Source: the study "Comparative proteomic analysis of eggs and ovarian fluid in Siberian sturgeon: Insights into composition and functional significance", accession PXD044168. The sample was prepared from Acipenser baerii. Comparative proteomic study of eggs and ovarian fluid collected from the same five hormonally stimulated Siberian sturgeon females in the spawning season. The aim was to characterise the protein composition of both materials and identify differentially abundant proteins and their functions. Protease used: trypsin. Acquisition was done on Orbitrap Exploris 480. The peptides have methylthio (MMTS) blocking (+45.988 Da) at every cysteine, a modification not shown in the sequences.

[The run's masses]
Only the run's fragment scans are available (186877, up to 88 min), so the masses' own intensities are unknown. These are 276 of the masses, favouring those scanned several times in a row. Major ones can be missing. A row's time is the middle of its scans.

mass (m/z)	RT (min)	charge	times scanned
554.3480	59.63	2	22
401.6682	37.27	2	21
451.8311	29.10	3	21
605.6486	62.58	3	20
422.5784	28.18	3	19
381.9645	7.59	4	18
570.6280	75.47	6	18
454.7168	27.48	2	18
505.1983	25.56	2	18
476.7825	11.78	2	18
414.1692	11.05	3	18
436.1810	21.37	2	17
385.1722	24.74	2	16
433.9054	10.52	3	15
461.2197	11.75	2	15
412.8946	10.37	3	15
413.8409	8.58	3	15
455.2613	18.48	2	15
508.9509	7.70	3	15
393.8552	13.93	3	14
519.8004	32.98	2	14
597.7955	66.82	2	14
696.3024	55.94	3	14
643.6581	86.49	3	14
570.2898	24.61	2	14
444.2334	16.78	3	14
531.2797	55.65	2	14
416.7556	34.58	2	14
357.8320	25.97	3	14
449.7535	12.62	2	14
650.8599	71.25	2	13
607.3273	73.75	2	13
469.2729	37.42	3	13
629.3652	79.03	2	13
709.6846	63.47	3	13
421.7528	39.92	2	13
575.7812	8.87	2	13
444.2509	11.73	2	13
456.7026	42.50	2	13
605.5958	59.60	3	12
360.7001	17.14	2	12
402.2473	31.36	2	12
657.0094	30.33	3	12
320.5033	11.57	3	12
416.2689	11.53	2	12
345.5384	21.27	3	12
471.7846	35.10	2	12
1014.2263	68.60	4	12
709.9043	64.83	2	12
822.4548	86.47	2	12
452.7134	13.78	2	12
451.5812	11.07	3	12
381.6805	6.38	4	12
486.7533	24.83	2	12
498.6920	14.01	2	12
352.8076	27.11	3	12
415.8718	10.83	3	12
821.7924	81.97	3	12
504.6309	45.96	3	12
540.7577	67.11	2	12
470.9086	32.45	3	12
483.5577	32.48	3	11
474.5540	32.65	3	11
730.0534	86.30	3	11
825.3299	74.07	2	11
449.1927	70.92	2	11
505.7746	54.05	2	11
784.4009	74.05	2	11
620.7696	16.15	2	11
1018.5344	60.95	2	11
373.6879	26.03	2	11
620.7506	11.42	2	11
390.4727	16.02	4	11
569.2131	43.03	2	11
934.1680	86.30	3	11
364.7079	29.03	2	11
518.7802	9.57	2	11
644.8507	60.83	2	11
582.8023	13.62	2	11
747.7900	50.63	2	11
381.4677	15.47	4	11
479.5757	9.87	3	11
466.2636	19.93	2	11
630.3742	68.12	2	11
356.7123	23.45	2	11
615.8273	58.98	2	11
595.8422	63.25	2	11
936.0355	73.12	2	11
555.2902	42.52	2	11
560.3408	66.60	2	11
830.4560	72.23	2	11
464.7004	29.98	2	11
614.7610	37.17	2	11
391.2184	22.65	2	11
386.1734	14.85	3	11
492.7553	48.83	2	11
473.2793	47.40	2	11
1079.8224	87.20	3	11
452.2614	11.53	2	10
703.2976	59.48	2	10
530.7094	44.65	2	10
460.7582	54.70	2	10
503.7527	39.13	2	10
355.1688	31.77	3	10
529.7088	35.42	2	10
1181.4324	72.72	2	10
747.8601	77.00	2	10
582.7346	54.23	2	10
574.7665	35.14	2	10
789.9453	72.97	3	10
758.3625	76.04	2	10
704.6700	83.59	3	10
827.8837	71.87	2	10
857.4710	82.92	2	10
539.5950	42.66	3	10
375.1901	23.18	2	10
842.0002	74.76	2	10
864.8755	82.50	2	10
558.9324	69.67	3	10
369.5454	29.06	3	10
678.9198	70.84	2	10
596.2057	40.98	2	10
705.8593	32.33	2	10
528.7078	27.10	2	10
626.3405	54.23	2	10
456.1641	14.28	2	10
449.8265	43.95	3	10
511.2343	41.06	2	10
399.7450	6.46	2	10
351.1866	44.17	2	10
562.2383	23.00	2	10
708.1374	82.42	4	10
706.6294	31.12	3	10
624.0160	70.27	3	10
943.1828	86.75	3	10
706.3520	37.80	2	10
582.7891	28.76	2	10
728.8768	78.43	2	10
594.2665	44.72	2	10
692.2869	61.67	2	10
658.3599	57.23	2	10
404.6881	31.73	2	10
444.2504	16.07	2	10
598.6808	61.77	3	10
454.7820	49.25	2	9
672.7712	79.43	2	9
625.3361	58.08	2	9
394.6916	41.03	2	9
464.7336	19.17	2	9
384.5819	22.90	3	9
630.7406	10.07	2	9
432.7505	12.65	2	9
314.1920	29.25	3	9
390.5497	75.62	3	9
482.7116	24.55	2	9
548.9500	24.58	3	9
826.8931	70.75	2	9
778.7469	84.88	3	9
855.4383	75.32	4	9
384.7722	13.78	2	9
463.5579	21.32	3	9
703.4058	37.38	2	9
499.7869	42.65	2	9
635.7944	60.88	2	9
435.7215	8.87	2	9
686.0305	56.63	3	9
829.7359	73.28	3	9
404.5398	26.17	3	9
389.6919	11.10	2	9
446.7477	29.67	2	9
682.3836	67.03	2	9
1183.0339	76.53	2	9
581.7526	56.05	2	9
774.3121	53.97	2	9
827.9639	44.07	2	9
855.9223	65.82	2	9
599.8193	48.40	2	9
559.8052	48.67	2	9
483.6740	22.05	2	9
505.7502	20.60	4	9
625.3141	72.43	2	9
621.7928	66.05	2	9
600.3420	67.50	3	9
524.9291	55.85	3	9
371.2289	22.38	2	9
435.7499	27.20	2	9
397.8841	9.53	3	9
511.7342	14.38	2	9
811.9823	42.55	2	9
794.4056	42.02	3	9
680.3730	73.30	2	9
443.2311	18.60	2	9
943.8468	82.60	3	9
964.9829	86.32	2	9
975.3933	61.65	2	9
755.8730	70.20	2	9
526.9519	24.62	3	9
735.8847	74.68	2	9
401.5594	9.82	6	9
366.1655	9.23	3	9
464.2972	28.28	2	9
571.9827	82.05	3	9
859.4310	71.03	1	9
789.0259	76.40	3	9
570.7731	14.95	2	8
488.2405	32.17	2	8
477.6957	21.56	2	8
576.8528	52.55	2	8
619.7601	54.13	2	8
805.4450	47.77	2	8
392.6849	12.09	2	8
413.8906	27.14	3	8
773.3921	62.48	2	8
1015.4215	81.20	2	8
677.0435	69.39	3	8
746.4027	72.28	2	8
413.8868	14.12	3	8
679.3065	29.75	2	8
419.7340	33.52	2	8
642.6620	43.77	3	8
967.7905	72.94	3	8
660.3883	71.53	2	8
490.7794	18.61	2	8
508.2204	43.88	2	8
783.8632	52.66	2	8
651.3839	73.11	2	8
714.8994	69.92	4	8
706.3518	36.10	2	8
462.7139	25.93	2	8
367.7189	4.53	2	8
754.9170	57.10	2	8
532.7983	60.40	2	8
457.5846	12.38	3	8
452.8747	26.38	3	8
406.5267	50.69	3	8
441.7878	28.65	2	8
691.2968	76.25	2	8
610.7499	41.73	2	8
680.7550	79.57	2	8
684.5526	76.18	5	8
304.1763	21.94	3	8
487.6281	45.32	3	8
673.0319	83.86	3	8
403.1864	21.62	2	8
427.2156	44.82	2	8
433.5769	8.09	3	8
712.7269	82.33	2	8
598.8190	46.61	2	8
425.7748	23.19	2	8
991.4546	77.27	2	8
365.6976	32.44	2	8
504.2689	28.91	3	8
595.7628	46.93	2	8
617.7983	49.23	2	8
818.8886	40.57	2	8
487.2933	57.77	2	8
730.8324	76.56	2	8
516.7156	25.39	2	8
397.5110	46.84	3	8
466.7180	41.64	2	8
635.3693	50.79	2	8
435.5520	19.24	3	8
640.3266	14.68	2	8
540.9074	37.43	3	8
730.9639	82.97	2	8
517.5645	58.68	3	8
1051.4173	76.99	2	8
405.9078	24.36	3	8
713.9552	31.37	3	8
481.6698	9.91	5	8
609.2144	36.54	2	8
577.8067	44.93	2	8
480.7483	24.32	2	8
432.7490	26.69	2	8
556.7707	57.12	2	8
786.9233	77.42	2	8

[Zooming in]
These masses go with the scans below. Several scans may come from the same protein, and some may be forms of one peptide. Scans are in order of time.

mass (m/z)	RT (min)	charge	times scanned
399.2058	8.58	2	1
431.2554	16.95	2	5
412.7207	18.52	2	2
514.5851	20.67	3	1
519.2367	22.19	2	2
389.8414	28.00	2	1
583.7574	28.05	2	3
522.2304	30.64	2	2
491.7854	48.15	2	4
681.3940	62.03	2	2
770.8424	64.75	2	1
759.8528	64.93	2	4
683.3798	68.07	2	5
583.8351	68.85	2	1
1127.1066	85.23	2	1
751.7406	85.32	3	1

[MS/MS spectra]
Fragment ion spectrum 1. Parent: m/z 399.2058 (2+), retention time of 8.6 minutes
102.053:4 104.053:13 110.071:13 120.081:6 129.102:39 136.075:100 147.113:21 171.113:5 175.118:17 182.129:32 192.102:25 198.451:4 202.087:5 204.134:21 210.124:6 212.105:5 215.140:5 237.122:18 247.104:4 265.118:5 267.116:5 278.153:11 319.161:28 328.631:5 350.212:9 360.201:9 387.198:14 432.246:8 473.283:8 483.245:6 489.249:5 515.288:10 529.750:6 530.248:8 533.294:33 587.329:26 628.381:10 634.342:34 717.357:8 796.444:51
Assigned peaks:
  147.11 y1
  204.13 y2
  319.16 y3
  432.25 y4
  533.29 y5
  634.34 y6
  265.12 b2
  129.10 y1-H2O
  515.29 y5-H2O
  237.12 a2
  215.14 int(TI)
  136.08 imm(Y)
Call: YTTIDGK
Conf.: firm
Source protein: ZP domain-containing protein (AOXY_G38735, A0AAD8CCW3, Acipenser oxyrinchus)

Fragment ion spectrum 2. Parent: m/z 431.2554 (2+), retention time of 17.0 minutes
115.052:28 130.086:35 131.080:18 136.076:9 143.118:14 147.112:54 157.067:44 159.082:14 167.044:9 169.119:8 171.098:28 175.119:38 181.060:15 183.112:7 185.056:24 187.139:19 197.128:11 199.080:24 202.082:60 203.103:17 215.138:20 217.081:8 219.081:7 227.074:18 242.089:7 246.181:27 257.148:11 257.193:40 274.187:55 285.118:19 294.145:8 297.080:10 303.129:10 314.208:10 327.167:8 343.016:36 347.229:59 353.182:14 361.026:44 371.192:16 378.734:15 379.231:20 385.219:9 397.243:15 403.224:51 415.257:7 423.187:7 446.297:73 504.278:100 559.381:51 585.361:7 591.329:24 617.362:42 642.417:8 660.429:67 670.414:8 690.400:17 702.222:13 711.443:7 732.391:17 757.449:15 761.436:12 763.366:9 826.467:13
Assigned peaks:
  147.11 y1
  246.18 y2
  347.23 y3
  446.30 y4
  559.38 y5
  660.43 y6
  202.08 b2
  303.13 b3
  130.09 y1-NH3
  215.14 y4-NH3++
  642.42 y6-H2O
  757.45 y7-NH3
  378.73 y7-H2O++
  379.23 y7-NH3++
  185.06 b2-NH3
  285.12 b3-H2O
  314.21 int(TLV)
  415.26 int(TLVT)
Call: SNTLVTVK
Conf.: firm
Source protein: ZP domain-containing protein (AOXY_G38735, A0AAD8CCW3, Acipenser oxyrinchus)

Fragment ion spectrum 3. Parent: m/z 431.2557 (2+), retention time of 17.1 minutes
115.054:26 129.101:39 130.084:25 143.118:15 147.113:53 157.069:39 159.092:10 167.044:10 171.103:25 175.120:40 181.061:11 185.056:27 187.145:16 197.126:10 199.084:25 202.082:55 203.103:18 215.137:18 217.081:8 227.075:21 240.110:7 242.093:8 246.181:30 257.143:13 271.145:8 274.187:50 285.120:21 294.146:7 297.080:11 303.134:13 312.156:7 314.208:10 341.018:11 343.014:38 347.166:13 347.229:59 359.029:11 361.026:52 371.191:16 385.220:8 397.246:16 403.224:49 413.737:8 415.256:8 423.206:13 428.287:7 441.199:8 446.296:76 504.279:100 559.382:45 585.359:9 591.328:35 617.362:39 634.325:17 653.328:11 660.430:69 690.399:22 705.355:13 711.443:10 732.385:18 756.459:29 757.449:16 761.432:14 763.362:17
Same precursor as scan 2 and at about the same time. The peaks in common include scan 2's b2, b3, y1, y2, y3, y4, y5 and y6.
Assigned peaks:
  147.11 y1
  246.18 y2
  347.23 y3
  446.30 y4
  559.38 y5
  660.43 y6
  202.08 b2
  303.13 b3
  129.10 y1-H2O
  130.08 y1-NH3
  428.29 y4-H2O
  215.14 y4-NH3++
  756.46 y7-H2O
  757.45 y7-NH3
  185.06 b2-NH3
  285.12 b3-H2O
  314.21 int(TLV)
  415.26 int(TLVT)
Call: SNTLVTVK
Conf.: firm
Source protein: ZP domain-containing protein (AOXY_G38735, A0AAD8CCW3, Acipenser oxyrinchus)

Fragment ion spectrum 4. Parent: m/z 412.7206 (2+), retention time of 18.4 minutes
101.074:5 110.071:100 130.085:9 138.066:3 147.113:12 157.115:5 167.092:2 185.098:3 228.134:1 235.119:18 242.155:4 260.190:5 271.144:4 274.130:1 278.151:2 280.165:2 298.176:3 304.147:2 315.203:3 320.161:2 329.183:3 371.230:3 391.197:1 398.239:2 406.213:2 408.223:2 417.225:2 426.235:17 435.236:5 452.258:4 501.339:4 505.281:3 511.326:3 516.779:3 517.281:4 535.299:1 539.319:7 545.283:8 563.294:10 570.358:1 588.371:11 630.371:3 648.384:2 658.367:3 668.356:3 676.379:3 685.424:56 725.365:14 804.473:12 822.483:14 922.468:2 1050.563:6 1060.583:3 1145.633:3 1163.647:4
Assigned peaks:
  147.11 y1
  278.15 y2
  406.21 y3
  505.28 y4
  725.37 y6
  320.16 b3
  130.09 y1-NH3
Call: VGYVQMK
Conf.: good
Source protein: ZP domain-containing protein (AOXY_G38735, A0AAD8CCW3, Acipenser oxyrinchus)

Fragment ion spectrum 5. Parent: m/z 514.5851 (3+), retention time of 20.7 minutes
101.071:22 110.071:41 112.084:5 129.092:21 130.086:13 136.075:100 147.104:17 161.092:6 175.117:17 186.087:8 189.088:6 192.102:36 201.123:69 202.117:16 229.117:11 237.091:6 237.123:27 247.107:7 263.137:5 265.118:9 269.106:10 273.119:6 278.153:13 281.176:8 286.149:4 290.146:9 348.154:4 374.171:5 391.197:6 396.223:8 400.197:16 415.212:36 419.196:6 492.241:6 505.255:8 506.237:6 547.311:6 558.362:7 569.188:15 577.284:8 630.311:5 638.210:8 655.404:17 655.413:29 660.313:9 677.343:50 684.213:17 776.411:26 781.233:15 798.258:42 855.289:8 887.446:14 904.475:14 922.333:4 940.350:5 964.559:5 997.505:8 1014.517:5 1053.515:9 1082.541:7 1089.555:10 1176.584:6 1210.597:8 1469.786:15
Assigned peaks:
  278.15 y2
  415.21 y3
  677.34 y5
  776.41 y6
  904.48 y7
  1089.56 y9
  1176.58 y10
  265.12 b2
  130.09 y1-NH3
  660.31 y5-NH3
  887.45 y7-NH3
  630.31 y11-H2O++
  247.11 b2-H2O
  348.15 b3-H2O
  237.12 a2
  273.12 int(SGQ)
  391.20 int(QVY)
  400.20 int(YVH)
  101.07 imm(Q)
  110.07 imm(H)
  136.08 imm(Y)
Call: YTTSGQQVYVHMK
Conf.: firm
Source protein: ZP domain-containing protein (AOXY_G38735, A0AAD8CCW3, Acipenser oxyrinchus)

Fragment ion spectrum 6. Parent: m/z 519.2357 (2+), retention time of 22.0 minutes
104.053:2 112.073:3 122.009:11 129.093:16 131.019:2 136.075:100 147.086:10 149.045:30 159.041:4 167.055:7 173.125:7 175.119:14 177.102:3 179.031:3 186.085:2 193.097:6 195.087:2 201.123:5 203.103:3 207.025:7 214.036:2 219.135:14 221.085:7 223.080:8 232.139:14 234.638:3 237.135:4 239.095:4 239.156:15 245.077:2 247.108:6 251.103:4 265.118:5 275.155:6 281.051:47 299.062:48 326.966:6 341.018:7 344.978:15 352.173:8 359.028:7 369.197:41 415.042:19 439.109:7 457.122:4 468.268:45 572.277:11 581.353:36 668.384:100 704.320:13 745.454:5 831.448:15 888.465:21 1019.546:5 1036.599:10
Assigned peaks:
  175.12 y1
  232.14 y2
  369.20 y3
  468.27 y4
  234.64 y4++
  581.35 y5
  668.38 y6
  831.45 y7
  888.47 y8
  207.03 b2
  457.12 b4
  352.17 y3-NH3
  439.11 b4-H2O
  122.01 a1
  179.03 a2
  195.09 int(HG)
  201.12 int(SL)
  237.14 int(VH)
  251.10 int(YS)
  136.08 imm(Y)
Call: CGYSLVHGR
Conf.: firm
Source protein: ZP domain-containing protein (AOXY_G38735, A0AAD8CCW3, Acipenser oxyrinchus)

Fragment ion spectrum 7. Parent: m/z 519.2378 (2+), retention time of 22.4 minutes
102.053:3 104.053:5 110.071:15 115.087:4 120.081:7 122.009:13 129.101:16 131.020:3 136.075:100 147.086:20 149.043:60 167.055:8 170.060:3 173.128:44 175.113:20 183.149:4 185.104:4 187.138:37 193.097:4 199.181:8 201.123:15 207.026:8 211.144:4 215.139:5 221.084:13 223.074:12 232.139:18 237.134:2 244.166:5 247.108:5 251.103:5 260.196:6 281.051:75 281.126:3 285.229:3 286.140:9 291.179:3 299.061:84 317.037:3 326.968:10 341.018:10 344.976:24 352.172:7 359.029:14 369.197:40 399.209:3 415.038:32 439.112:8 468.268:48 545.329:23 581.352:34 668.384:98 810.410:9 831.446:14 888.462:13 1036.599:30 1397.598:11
Same precursor as scan 6 and at about the same time. Recurring here: scan 6's b2, y2, y3, y4, y5, y6, y7 and y8.
Assigned peaks:
  232.14 y2
  369.20 y3
  468.27 y4
  581.35 y5
  291.18 y5++
  668.38 y6
  831.45 y7
  888.46 y8
  207.03 b2
  352.17 y3-NH3
  439.11 b4-H2O
  122.01 a1
  110.07 imm(H)
  136.08 imm(Y)
Call: CGYSLVHGR
Conf.: firm
Source protein: ZP domain-containing protein (AOXY_G38735, A0AAD8CCW3, Acipenser oxyrinchus)

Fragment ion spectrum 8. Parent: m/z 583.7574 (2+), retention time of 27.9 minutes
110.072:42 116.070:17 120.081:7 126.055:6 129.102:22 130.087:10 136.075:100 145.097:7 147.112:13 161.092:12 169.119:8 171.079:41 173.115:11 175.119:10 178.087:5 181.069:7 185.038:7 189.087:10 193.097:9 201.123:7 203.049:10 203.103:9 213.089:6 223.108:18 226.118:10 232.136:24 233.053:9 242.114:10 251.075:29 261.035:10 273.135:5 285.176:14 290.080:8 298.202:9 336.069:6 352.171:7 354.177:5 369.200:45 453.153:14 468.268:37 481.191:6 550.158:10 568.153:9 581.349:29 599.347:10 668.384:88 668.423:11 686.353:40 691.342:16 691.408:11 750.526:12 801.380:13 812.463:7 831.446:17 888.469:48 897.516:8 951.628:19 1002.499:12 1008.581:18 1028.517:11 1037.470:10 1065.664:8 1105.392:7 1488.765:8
Compared with scan 7, the neutral mass is about 129.04 Da heavier. The peaks in common include scan 7's y3, y4, y5, y6, y7 and y8. Moved by the same mass: scan 7's b2 to 336.07 (b3 here).
Assigned peaks:
  175.12 y1
  369.20 y3
  468.27 y4
  581.35 y5
  668.38 y6
  831.45 y7
  888.47 y8
  1037.47 y9
  336.07 b3
  352.17 y3-NH3
  261.04 b2-H2O
  568.15 b5-H2O
  201.12 int(SL)
  110.07 imm(H)
  136.08 imm(Y)
Call: ECGYSLVHGR
Conf.: firm
Source protein: ZP domain-containing protein (AOXY_G38735, A0AAD8CCW3, Acipenser oxyrinchus)

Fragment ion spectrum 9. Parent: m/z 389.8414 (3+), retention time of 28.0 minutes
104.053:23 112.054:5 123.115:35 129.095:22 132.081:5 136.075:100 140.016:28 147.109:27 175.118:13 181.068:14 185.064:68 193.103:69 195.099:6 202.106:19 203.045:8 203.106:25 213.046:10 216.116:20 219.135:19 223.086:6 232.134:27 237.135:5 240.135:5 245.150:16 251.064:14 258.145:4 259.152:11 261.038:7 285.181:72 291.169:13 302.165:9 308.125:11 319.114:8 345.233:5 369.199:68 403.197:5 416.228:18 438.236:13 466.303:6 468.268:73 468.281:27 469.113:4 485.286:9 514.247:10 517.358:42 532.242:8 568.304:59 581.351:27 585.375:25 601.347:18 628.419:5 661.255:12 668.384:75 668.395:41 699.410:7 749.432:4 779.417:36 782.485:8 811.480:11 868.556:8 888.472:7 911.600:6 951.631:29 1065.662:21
Assigned peaks:
  175.12 y1
  369.20 y3
  468.27 y4
  581.35 y5
  668.38 y6
  416.23 y7++
  888.47 y8
  261.04 b2-H2O
  308.13 int(GYS)
  136.08 imm(Y)
Call: ECGYSLVHGR selected as M+1
Conf.: firm
Source protein: ZP domain-containing protein (AOXY_G38735, A0AAD8CCW3, Acipenser oxyrinchus)

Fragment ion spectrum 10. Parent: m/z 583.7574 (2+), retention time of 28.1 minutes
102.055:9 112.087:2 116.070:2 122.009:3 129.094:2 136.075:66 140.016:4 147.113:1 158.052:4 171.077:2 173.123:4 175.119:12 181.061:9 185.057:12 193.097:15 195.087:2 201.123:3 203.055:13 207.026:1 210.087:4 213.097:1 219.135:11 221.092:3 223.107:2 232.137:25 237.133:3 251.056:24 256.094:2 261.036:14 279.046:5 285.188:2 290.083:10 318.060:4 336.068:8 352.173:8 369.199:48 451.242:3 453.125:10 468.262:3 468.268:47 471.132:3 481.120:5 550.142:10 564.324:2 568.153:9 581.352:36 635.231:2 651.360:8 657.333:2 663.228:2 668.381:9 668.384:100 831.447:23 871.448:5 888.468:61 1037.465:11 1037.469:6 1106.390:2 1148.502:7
Same precursor as scan 8 and at about the same time. Recurring here: scan 8's y1, y3, y4, y5, y6, y7, y8 and y9.
Assigned peaks:
  175.12 y1
  369.20 y3
  468.27 y4
  581.35 y5
  668.38 y6
  831.45 y7
  888.47 y8
  1037.47 y9
  279.05 b2
  336.07 b3
  352.17 y3-NH3
  451.24 y4-NH3
  564.32 y5-NH3
  651.36 y6-NH3
  871.45 y8-NH3
  261.04 b2-H2O
  318.06 b3-H2O
  481.12 b4-H2O
  568.15 b5-H2O
  102.06 a1
  193.10 int(GY-CO)
  195.09 int(HG)
  201.12 int(SL)
  207.03 int(CG)
  221.09 int(GY)
  237.13 int(VH)
  112.09 imm(R-NH3)
  136.08 imm(Y)
Call: ECGYSLVHGR
Conf.: firm
Source protein: ZP domain-containing protein (AOXY_G38735, A0AAD8CCW3, Acipenser oxyrinchus)

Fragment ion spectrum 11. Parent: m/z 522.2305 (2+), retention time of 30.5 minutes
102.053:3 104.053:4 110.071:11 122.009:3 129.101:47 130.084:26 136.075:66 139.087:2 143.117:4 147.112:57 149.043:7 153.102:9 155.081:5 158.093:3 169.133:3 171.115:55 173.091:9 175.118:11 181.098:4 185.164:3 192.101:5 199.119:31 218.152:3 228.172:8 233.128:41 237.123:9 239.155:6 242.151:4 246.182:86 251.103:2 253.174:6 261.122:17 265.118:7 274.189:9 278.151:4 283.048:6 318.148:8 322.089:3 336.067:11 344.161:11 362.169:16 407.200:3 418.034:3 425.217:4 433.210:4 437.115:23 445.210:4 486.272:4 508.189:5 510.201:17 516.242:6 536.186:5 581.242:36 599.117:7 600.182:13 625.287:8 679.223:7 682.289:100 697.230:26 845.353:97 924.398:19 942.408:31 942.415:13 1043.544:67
Assigned peaks:
  147.11 y1
  246.18 y2
  510.20 y4
  581.24 y5
  682.29 y6
  845.35 y7
  942.41 y8
  362.17 b3
  129.10 y1-H2O
  228.17 y2-H2O
  924.40 y8-H2O
  181.10 b2-H2O
  344.16 b3-H2O
  445.21 b4-H2O
  516.24 b5-H2O
  171.12 a2
  155.08 int(TA-H2O)
  173.09 int(TA)
  233.13 int(PY-CO)
  237.12 int(YT-CO)
  261.12 int(PY)
  265.12 int(YT)
  322.09 int(TAC)
  336.07 int(ACD)
  433.21 int(PYTA)
  437.12 int(TACD)
  697.23 int(PYTACD)
  136.08 imm(Y)
Call: TPYTACDVK
Conf.: firm
Source protein: ZP domain-containing protein (AOXY_G38735, A0AAD8CCW3, Acipenser oxyrinchus)

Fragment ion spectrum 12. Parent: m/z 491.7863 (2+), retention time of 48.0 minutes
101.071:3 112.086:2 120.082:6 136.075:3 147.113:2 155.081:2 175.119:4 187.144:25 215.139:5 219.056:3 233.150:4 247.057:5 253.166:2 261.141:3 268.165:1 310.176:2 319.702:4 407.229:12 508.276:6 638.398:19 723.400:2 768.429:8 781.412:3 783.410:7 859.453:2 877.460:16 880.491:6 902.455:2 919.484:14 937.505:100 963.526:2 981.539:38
Assigned peaks:
  147.11 y1
  310.18 y2
  407.23 y3
  508.28 y4
  768.43 y6
  215.14 b2
  187.14 a2
  120.08 imm(F)
  136.08 imm(Y)
Call: TLFITPYK
Conf.: firm
Source protein: ZP domain-containing protein (AOXY_G38735, A0AAD8CCW3, Acipenser oxyrinchus)

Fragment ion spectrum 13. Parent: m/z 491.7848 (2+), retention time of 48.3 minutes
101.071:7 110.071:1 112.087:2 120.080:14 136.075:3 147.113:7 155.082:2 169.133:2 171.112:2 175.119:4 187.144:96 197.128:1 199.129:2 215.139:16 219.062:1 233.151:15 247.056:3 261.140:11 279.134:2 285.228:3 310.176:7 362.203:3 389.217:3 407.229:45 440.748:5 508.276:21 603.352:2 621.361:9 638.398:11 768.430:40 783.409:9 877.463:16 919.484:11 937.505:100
The same precursor as scan 12 and at about the same time. Recurring here: that scan's b2, y1, y2, y3, y4 and y6.
Assigned peaks:
  147.11 y1
  310.18 y2
  407.23 y3
  508.28 y4
  621.36 y5
  768.43 y6
  215.14 b2
  362.20 b3
  389.22 y3-H2O
  603.35 y5-H2O
  197.13 b2-H2O
  187.14 a2
  120.08 imm(F)
  136.08 imm(Y)
Call: TLFITPYK
Conf.: firm
Source protein: ZP domain-containing protein (AOXY_G38735, A0AAD8CCW3, Acipenser oxyrinchus)

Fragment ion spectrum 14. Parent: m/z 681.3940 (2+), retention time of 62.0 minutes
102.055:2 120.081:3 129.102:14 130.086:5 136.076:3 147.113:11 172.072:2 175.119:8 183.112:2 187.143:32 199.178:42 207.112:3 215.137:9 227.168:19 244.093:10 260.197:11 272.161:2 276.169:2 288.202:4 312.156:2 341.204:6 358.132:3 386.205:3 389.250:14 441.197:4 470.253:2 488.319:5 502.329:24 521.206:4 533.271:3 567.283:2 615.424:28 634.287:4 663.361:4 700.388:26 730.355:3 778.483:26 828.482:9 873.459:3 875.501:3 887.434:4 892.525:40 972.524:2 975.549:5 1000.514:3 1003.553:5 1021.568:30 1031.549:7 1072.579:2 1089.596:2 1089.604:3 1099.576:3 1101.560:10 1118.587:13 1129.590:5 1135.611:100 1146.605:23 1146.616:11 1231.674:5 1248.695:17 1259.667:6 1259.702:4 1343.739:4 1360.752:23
Assigned peaks:
  175.12 y1
  288.20 y2
  389.25 y3
  502.33 y4
  615.42 y5
  778.48 y6
  892.53 y7
  1021.57 y8
  1135.61 y9
  1248.70 y10
  875.50 y7-NH3
  1003.55 y8-H2O
  1118.59 y9-NH3
  1231.67 y10-NH3
  567.28 b5-NH3
  199.18 a2
  244.09 int(NE)
  102.06 imm(E)
  136.08 imm(Y)
Call: ILNENYILTLR
Conf.: firm
Source protein: ZP domain-containing protein (AOXY_G38735, A0AAD8CCW3, Acipenser oxyrinchus)

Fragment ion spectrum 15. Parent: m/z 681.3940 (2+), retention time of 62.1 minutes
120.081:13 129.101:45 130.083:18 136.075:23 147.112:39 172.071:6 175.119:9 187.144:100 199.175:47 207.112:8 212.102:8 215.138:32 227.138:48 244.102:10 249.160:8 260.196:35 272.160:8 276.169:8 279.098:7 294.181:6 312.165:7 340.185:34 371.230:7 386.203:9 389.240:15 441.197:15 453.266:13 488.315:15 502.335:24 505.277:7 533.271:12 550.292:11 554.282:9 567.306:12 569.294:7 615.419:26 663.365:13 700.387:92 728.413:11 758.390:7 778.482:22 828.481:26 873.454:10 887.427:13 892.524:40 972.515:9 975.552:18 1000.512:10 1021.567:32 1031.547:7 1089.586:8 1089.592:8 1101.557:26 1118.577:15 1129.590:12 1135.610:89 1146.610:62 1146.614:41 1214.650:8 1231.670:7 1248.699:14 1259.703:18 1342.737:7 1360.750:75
Same precursor as scan 14 and at about the same time. The peaks in common include that scan's y1, y4, y5, y6, y7, y8, y9 and y10.
Assigned peaks:
  175.12 y1
  502.34 y4
  615.42 y5
  778.48 y6
  892.52 y7
  1021.57 y8
  1135.61 y9
  1248.70 y10
  1118.58 y9-NH3
  1231.67 y10-NH3
  136.08 imm(Y)
Call: ILNENYILTLR
Conf.: firm
Source protein: ZP domain-containing protein (AOXY_G38735, A0AAD8CCW3, Acipenser oxyrinchus)

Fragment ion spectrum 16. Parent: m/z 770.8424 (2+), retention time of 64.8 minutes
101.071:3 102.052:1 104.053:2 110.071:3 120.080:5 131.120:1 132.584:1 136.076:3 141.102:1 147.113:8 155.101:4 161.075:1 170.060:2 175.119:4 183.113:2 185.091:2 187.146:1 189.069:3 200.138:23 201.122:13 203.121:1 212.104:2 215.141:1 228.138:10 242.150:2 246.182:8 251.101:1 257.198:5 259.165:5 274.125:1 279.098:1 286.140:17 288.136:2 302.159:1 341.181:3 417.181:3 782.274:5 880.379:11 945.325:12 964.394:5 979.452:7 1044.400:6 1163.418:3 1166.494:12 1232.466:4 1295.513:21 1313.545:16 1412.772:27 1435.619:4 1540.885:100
Assigned peaks:
  147.11 y1
  246.18 y2
  964.39 y8
  1166.49 y10
  1313.55 y11
  228.14 b2
  1295.51 b11
  200.14 a2
  120.08 imm(F)
  136.08 imm(Y)
Call: NIFTTPYTACDVK + a sodium ion in place of a proton (+21.982 Da) (site open)
Conf.: tentative
Source protein: ZP domain-containing protein (AOXY_G38735, A0AAD8CCW3, Acipenser oxyrinchus), if the peptide is right

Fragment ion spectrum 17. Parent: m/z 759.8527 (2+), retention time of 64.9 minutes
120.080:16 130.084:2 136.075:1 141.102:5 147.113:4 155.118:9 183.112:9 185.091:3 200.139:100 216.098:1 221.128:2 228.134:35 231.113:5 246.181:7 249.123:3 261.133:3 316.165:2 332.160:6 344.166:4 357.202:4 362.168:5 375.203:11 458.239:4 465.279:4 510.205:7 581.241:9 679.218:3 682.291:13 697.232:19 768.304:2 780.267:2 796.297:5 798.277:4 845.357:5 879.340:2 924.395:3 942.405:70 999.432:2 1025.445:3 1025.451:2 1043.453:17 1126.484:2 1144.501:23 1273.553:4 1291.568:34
Compared with scan 11, this peptide measures about 475.24 Da heavier. Recurring here: that scan's y1, y2, y4, y5, y6, y7 and y8.
Assigned peaks:
  147.11 y1
  246.18 y2
  510.21 y4
  581.24 y5
  682.29 y6
  845.36 y7
  942.41 y8
  1043.45 y9
  1144.50 y10
  1291.57 y11
  228.13 b2
  375.20 b3
  130.08 y1-NH3
  924.40 y8-H2O
  1025.45 y9-H2O
  1126.48 y10-H2O
  1273.55 y11-H2O
  458.24 b4-H2O
  200.14 a2
  221.13 int(FT-CO)
  231.11 int(FT-H2O)
  249.12 int(FT)
  362.17 int(TPY)
  697.23 int(PYTACD)
  120.08 imm(F)
  136.08 imm(Y)
Call: NIFTTPYTACDVK
Conf.: firm
Source protein: ZP domain-containing protein (AOXY_G38735, A0AAD8CCW3, Acipenser oxyrinchus)

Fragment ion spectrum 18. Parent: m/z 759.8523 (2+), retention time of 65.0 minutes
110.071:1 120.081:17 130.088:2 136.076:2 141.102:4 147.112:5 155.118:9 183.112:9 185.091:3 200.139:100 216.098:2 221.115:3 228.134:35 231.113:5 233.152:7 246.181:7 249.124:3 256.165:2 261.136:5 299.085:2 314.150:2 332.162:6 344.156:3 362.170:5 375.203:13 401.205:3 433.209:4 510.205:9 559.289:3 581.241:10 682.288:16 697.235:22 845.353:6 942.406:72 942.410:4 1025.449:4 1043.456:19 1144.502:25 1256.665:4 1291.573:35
The same precursor as scan 17 and at about the same time. Recurring here: scan 17's y4, y5, y6, y7, y8, y9, y10 and y11.
Assigned peaks:
  147.11 y1
  246.18 y2
  510.21 y4
  581.24 y5
  682.29 y6
  845.35 y7
  942.41 y8
  1043.46 y9
  1144.50 y10
  1291.57 y11
  228.13 b2
  375.20 b3
  130.09 y1-NH3
  1025.45 y9-H2O
  559.29 b5-H2O
  200.14 a2
  231.11 int(FT-H2O)
  249.12 int(FT)
  362.17 int(TPY)
  433.21 int(PYTA)
  697.24 int(PYTACD)
  120.08 imm(F)
  136.08 imm(Y)
Call: NIFTTPYTACDVK
Conf.: firm
Source protein: ZP domain-containing protein (AOXY_G38735, A0AAD8CCW3, Acipenser oxyrinchus)

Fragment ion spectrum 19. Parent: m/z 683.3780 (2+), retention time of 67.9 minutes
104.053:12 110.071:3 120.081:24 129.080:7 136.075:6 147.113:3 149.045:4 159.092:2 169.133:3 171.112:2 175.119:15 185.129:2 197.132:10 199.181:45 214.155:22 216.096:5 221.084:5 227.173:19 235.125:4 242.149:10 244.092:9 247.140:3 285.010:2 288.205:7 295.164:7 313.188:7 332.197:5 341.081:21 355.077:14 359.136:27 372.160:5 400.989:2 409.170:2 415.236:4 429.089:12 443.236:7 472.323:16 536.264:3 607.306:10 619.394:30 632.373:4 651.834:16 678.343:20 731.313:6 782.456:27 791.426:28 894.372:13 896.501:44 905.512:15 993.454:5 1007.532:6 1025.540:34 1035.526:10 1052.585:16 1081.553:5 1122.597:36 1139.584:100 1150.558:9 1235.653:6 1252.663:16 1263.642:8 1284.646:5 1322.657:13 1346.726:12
Assigned peaks:
  175.12 y1
  288.21 y2
  472.32 y4
  619.39 y5
  782.46 y6
  896.50 y7
  1025.54 y8
  1139.58 y9
  1252.66 y10
  227.17 b2
  1007.53 b8
  1235.65 y10-NH3
  199.18 a2
  185.13 int(LA)
  216.10 int(NE-CO)
  244.09 int(NE)
  332.20 int(FLA)
  120.08 imm(F)
  136.08 imm(Y)
Call: ILNENYFLALR
Conf.: firm
Source protein: ZP domain-containing protein (AOXY_G38735, A0AAD8CCW3, Acipenser oxyrinchus)

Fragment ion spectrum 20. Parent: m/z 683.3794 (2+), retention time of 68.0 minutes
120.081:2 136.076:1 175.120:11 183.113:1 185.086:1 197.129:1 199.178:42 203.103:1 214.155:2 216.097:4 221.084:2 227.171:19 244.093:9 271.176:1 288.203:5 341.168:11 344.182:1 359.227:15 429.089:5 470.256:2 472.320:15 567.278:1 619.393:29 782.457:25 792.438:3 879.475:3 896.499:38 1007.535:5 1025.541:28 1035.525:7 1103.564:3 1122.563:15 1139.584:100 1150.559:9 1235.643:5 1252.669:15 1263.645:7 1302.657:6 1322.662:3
The same precursor as scan 19 and at about the same time. The peaks in common include scan 19's y2, y4, y5, y6, y7, y8, y9 and y10.
Assigned peaks:
  175.12 y1
  288.20 y2
  472.32 y4
  619.39 y5
  782.46 y6
  896.50 y7
  1025.54 y8
  1139.58 y9
  1252.67 y10
  271.18 y2-NH3
  879.48 y7-NH3
  1122.56 y9-NH3
  1235.64 y10-NH3
  567.28 b5-NH3
  199.18 a2
  216.10 int(NE-CO)
  244.09 int(NE)
  120.08 imm(F)
  136.08 imm(Y)
Call: ILNENYFLALR
Conf.: firm
Source protein: ZP domain-containing protein (AOXY_G38735, A0AAD8CCW3, Acipenser oxyrinchus)

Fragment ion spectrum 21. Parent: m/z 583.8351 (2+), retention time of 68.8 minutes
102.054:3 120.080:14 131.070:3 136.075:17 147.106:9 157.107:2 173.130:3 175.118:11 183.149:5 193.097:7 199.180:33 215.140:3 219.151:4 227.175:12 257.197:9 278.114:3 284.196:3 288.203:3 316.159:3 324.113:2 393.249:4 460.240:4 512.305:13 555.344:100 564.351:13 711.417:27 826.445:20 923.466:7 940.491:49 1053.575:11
Assigned peaks:
  175.12 y1
  288.20 y2
  564.35 y4
  711.42 y5
  826.45 y6
  940.49 y7
  1053.58 y8
  227.18 b2
  157.11 y1-H2O
  923.47 y7-NH3
  199.18 a2
  120.08 imm(F)
  136.08 imm(Y)
Call: ILNN[Deamidated]FYILR
Conf.: firm
Source protein: ZP domain-containing protein (AOXY_G38735, A0AAD8CCW3, Acipenser oxyrinchus)

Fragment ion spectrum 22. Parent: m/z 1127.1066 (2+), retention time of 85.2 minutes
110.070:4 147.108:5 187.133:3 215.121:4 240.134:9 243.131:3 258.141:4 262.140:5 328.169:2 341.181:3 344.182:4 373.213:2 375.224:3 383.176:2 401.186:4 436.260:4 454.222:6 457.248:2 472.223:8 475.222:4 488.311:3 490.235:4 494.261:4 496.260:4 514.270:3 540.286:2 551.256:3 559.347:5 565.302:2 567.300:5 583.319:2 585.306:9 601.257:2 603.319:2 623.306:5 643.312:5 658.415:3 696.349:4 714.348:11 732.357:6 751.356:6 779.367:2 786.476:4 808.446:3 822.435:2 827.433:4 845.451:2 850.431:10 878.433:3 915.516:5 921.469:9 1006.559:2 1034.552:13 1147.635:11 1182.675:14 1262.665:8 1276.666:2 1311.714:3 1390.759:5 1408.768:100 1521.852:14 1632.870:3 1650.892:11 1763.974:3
Assigned peaks:
  262.14 y2
  375.22 y3
  488.31 y4
  559.35 y5
  658.42 y6
  786.48 y7
  915.52 y8
  1182.68 y11
  1311.71 y12
  1408.77 y13
  1521.85 y14
  1650.89 y15
  1763.97 y16
  258.14 b3
  490.24 b5
  603.32 b6
  732.36 b7
  845.45 b8
  1390.76 y13-H2O
  1632.87 y15-H2O
  240.13 b3-H2O
  472.22 b5-H2O
  585.31 b6-H2O
  714.35 b7-H2O
  827.43 b8-H2O
  344.18 int(TIE)
  475.22 int(MTIE)
  494.26 int(PEGPI)
  623.31 int(PEGPIE)
Call: ASVMTIELPEGPIEQVALIDK
Conf.: firm
Source protein: ZP domain-containing protein (AOXY_G38735, A0AAD8CCW3, Acipenser oxyrinchus)

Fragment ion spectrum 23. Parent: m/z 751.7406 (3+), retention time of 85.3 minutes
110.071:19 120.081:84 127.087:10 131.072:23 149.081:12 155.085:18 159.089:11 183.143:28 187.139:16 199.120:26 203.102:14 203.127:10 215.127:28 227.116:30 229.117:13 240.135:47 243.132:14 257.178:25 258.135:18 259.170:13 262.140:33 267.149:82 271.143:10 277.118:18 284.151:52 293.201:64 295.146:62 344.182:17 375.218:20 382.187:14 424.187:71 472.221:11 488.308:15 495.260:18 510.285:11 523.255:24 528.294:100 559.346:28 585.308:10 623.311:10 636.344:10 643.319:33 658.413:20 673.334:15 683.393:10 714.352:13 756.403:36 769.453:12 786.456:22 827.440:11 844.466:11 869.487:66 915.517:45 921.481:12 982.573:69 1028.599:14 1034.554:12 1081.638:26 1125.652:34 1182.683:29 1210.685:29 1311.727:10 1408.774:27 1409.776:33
Same neutral mass as scan 22, at another charge and at about the same time. Recurring here: scan 22's y2, y4, y5, y6, y8, y11, y12 and y13.
Assigned peaks:
  262.14 y2
  488.31 y4
  559.35 y5
  658.41 y6
  915.52 y8
  1028.60 y9
  1125.65 y10
  1182.68 y11
  1311.73 y12
  1408.77 y13
  769.45 y7-NH3
  240.14 b3-H2O
  472.22 b5-H2O
  585.31 b6-H2O
  714.35 b7-H2O
  827.44 b8-H2O
  344.18 int(TIE)
  1409.78 y13 13C
Call: ASVMTIELPEGPIEQVALIDK
Conf.: firm
Source protein: ZP domain-containing protein (AOXY_G38735, A0AAD8CCW3, Acipenser oxyrinchus)

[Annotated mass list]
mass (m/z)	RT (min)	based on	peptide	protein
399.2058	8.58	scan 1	YTTIDGK	ZP domain-containing protein (A0AAD8CCW3)
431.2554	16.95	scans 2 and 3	SNTLVTVK	ZP domain-containing protein (A0AAD8CCW3)
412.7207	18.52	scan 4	VGYVQMK	ZP domain-containing protein (A0AAD8CCW3)
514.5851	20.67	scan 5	YTTSGQQVYVHMK	ZP domain-containing protein (A0AAD8CCW3)
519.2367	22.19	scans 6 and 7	CGYSLVHGR	ZP domain-containing protein (A0AAD8CCW3)
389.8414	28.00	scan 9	ECGYSLVHGR selected as M+1	ZP domain-containing protein (A0AAD8CCW3)
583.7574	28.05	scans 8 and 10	ECGYSLVHGR	ZP domain-containing protein (A0AAD8CCW3)
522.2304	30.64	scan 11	TPYTACDVK	ZP domain-containing protein (A0AAD8CCW3)
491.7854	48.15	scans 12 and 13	TLFITPYK	ZP domain-containing protein (A0AAD8CCW3)
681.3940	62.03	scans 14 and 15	ILNENYILTLR	ZP domain-containing protein (A0AAD8CCW3)
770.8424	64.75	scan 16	NIFTTPYTACDVK with a sodium ion in place of a proton (+21.982 Da); the site is not settled (only a guess)	ZP domain-containing protein (A0AAD8CCW3), if the peptide is right
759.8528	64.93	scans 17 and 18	NIFTTPYTACDVK	ZP domain-containing protein (A0AAD8CCW3)
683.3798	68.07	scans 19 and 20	ILNENYFLALR	ZP domain-containing protein (A0AAD8CCW3)
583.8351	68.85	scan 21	ILNN[Deamidated]FYILR	ZP domain-containing protein (A0AAD8CCW3)
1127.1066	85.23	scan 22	ASVMTIELPEGPIEQVALIDK	ZP domain-containing protein (A0AAD8CCW3)
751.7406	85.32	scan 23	ASVMTIELPEGPIEQVALIDK	ZP domain-containing protein (A0AAD8CCW3)

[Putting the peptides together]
- Scans 1, 2, 3, 4, 5, 6, 7, 8, 9, 10, 11, 12, 13, 14, 15, 17, 18, 19, 20, 21, 22 and 23: 13 peptides of ZP domain-containing protein (AOXY_G38735, A0AAD8CCW3, Acipenser oxyrinchus). These scans cover residues 730-763, 842-849, 855-878, 907-935, 940-949, 952-964 and 1070-1078 of its 1490 residues. Scan 16 may belong here too.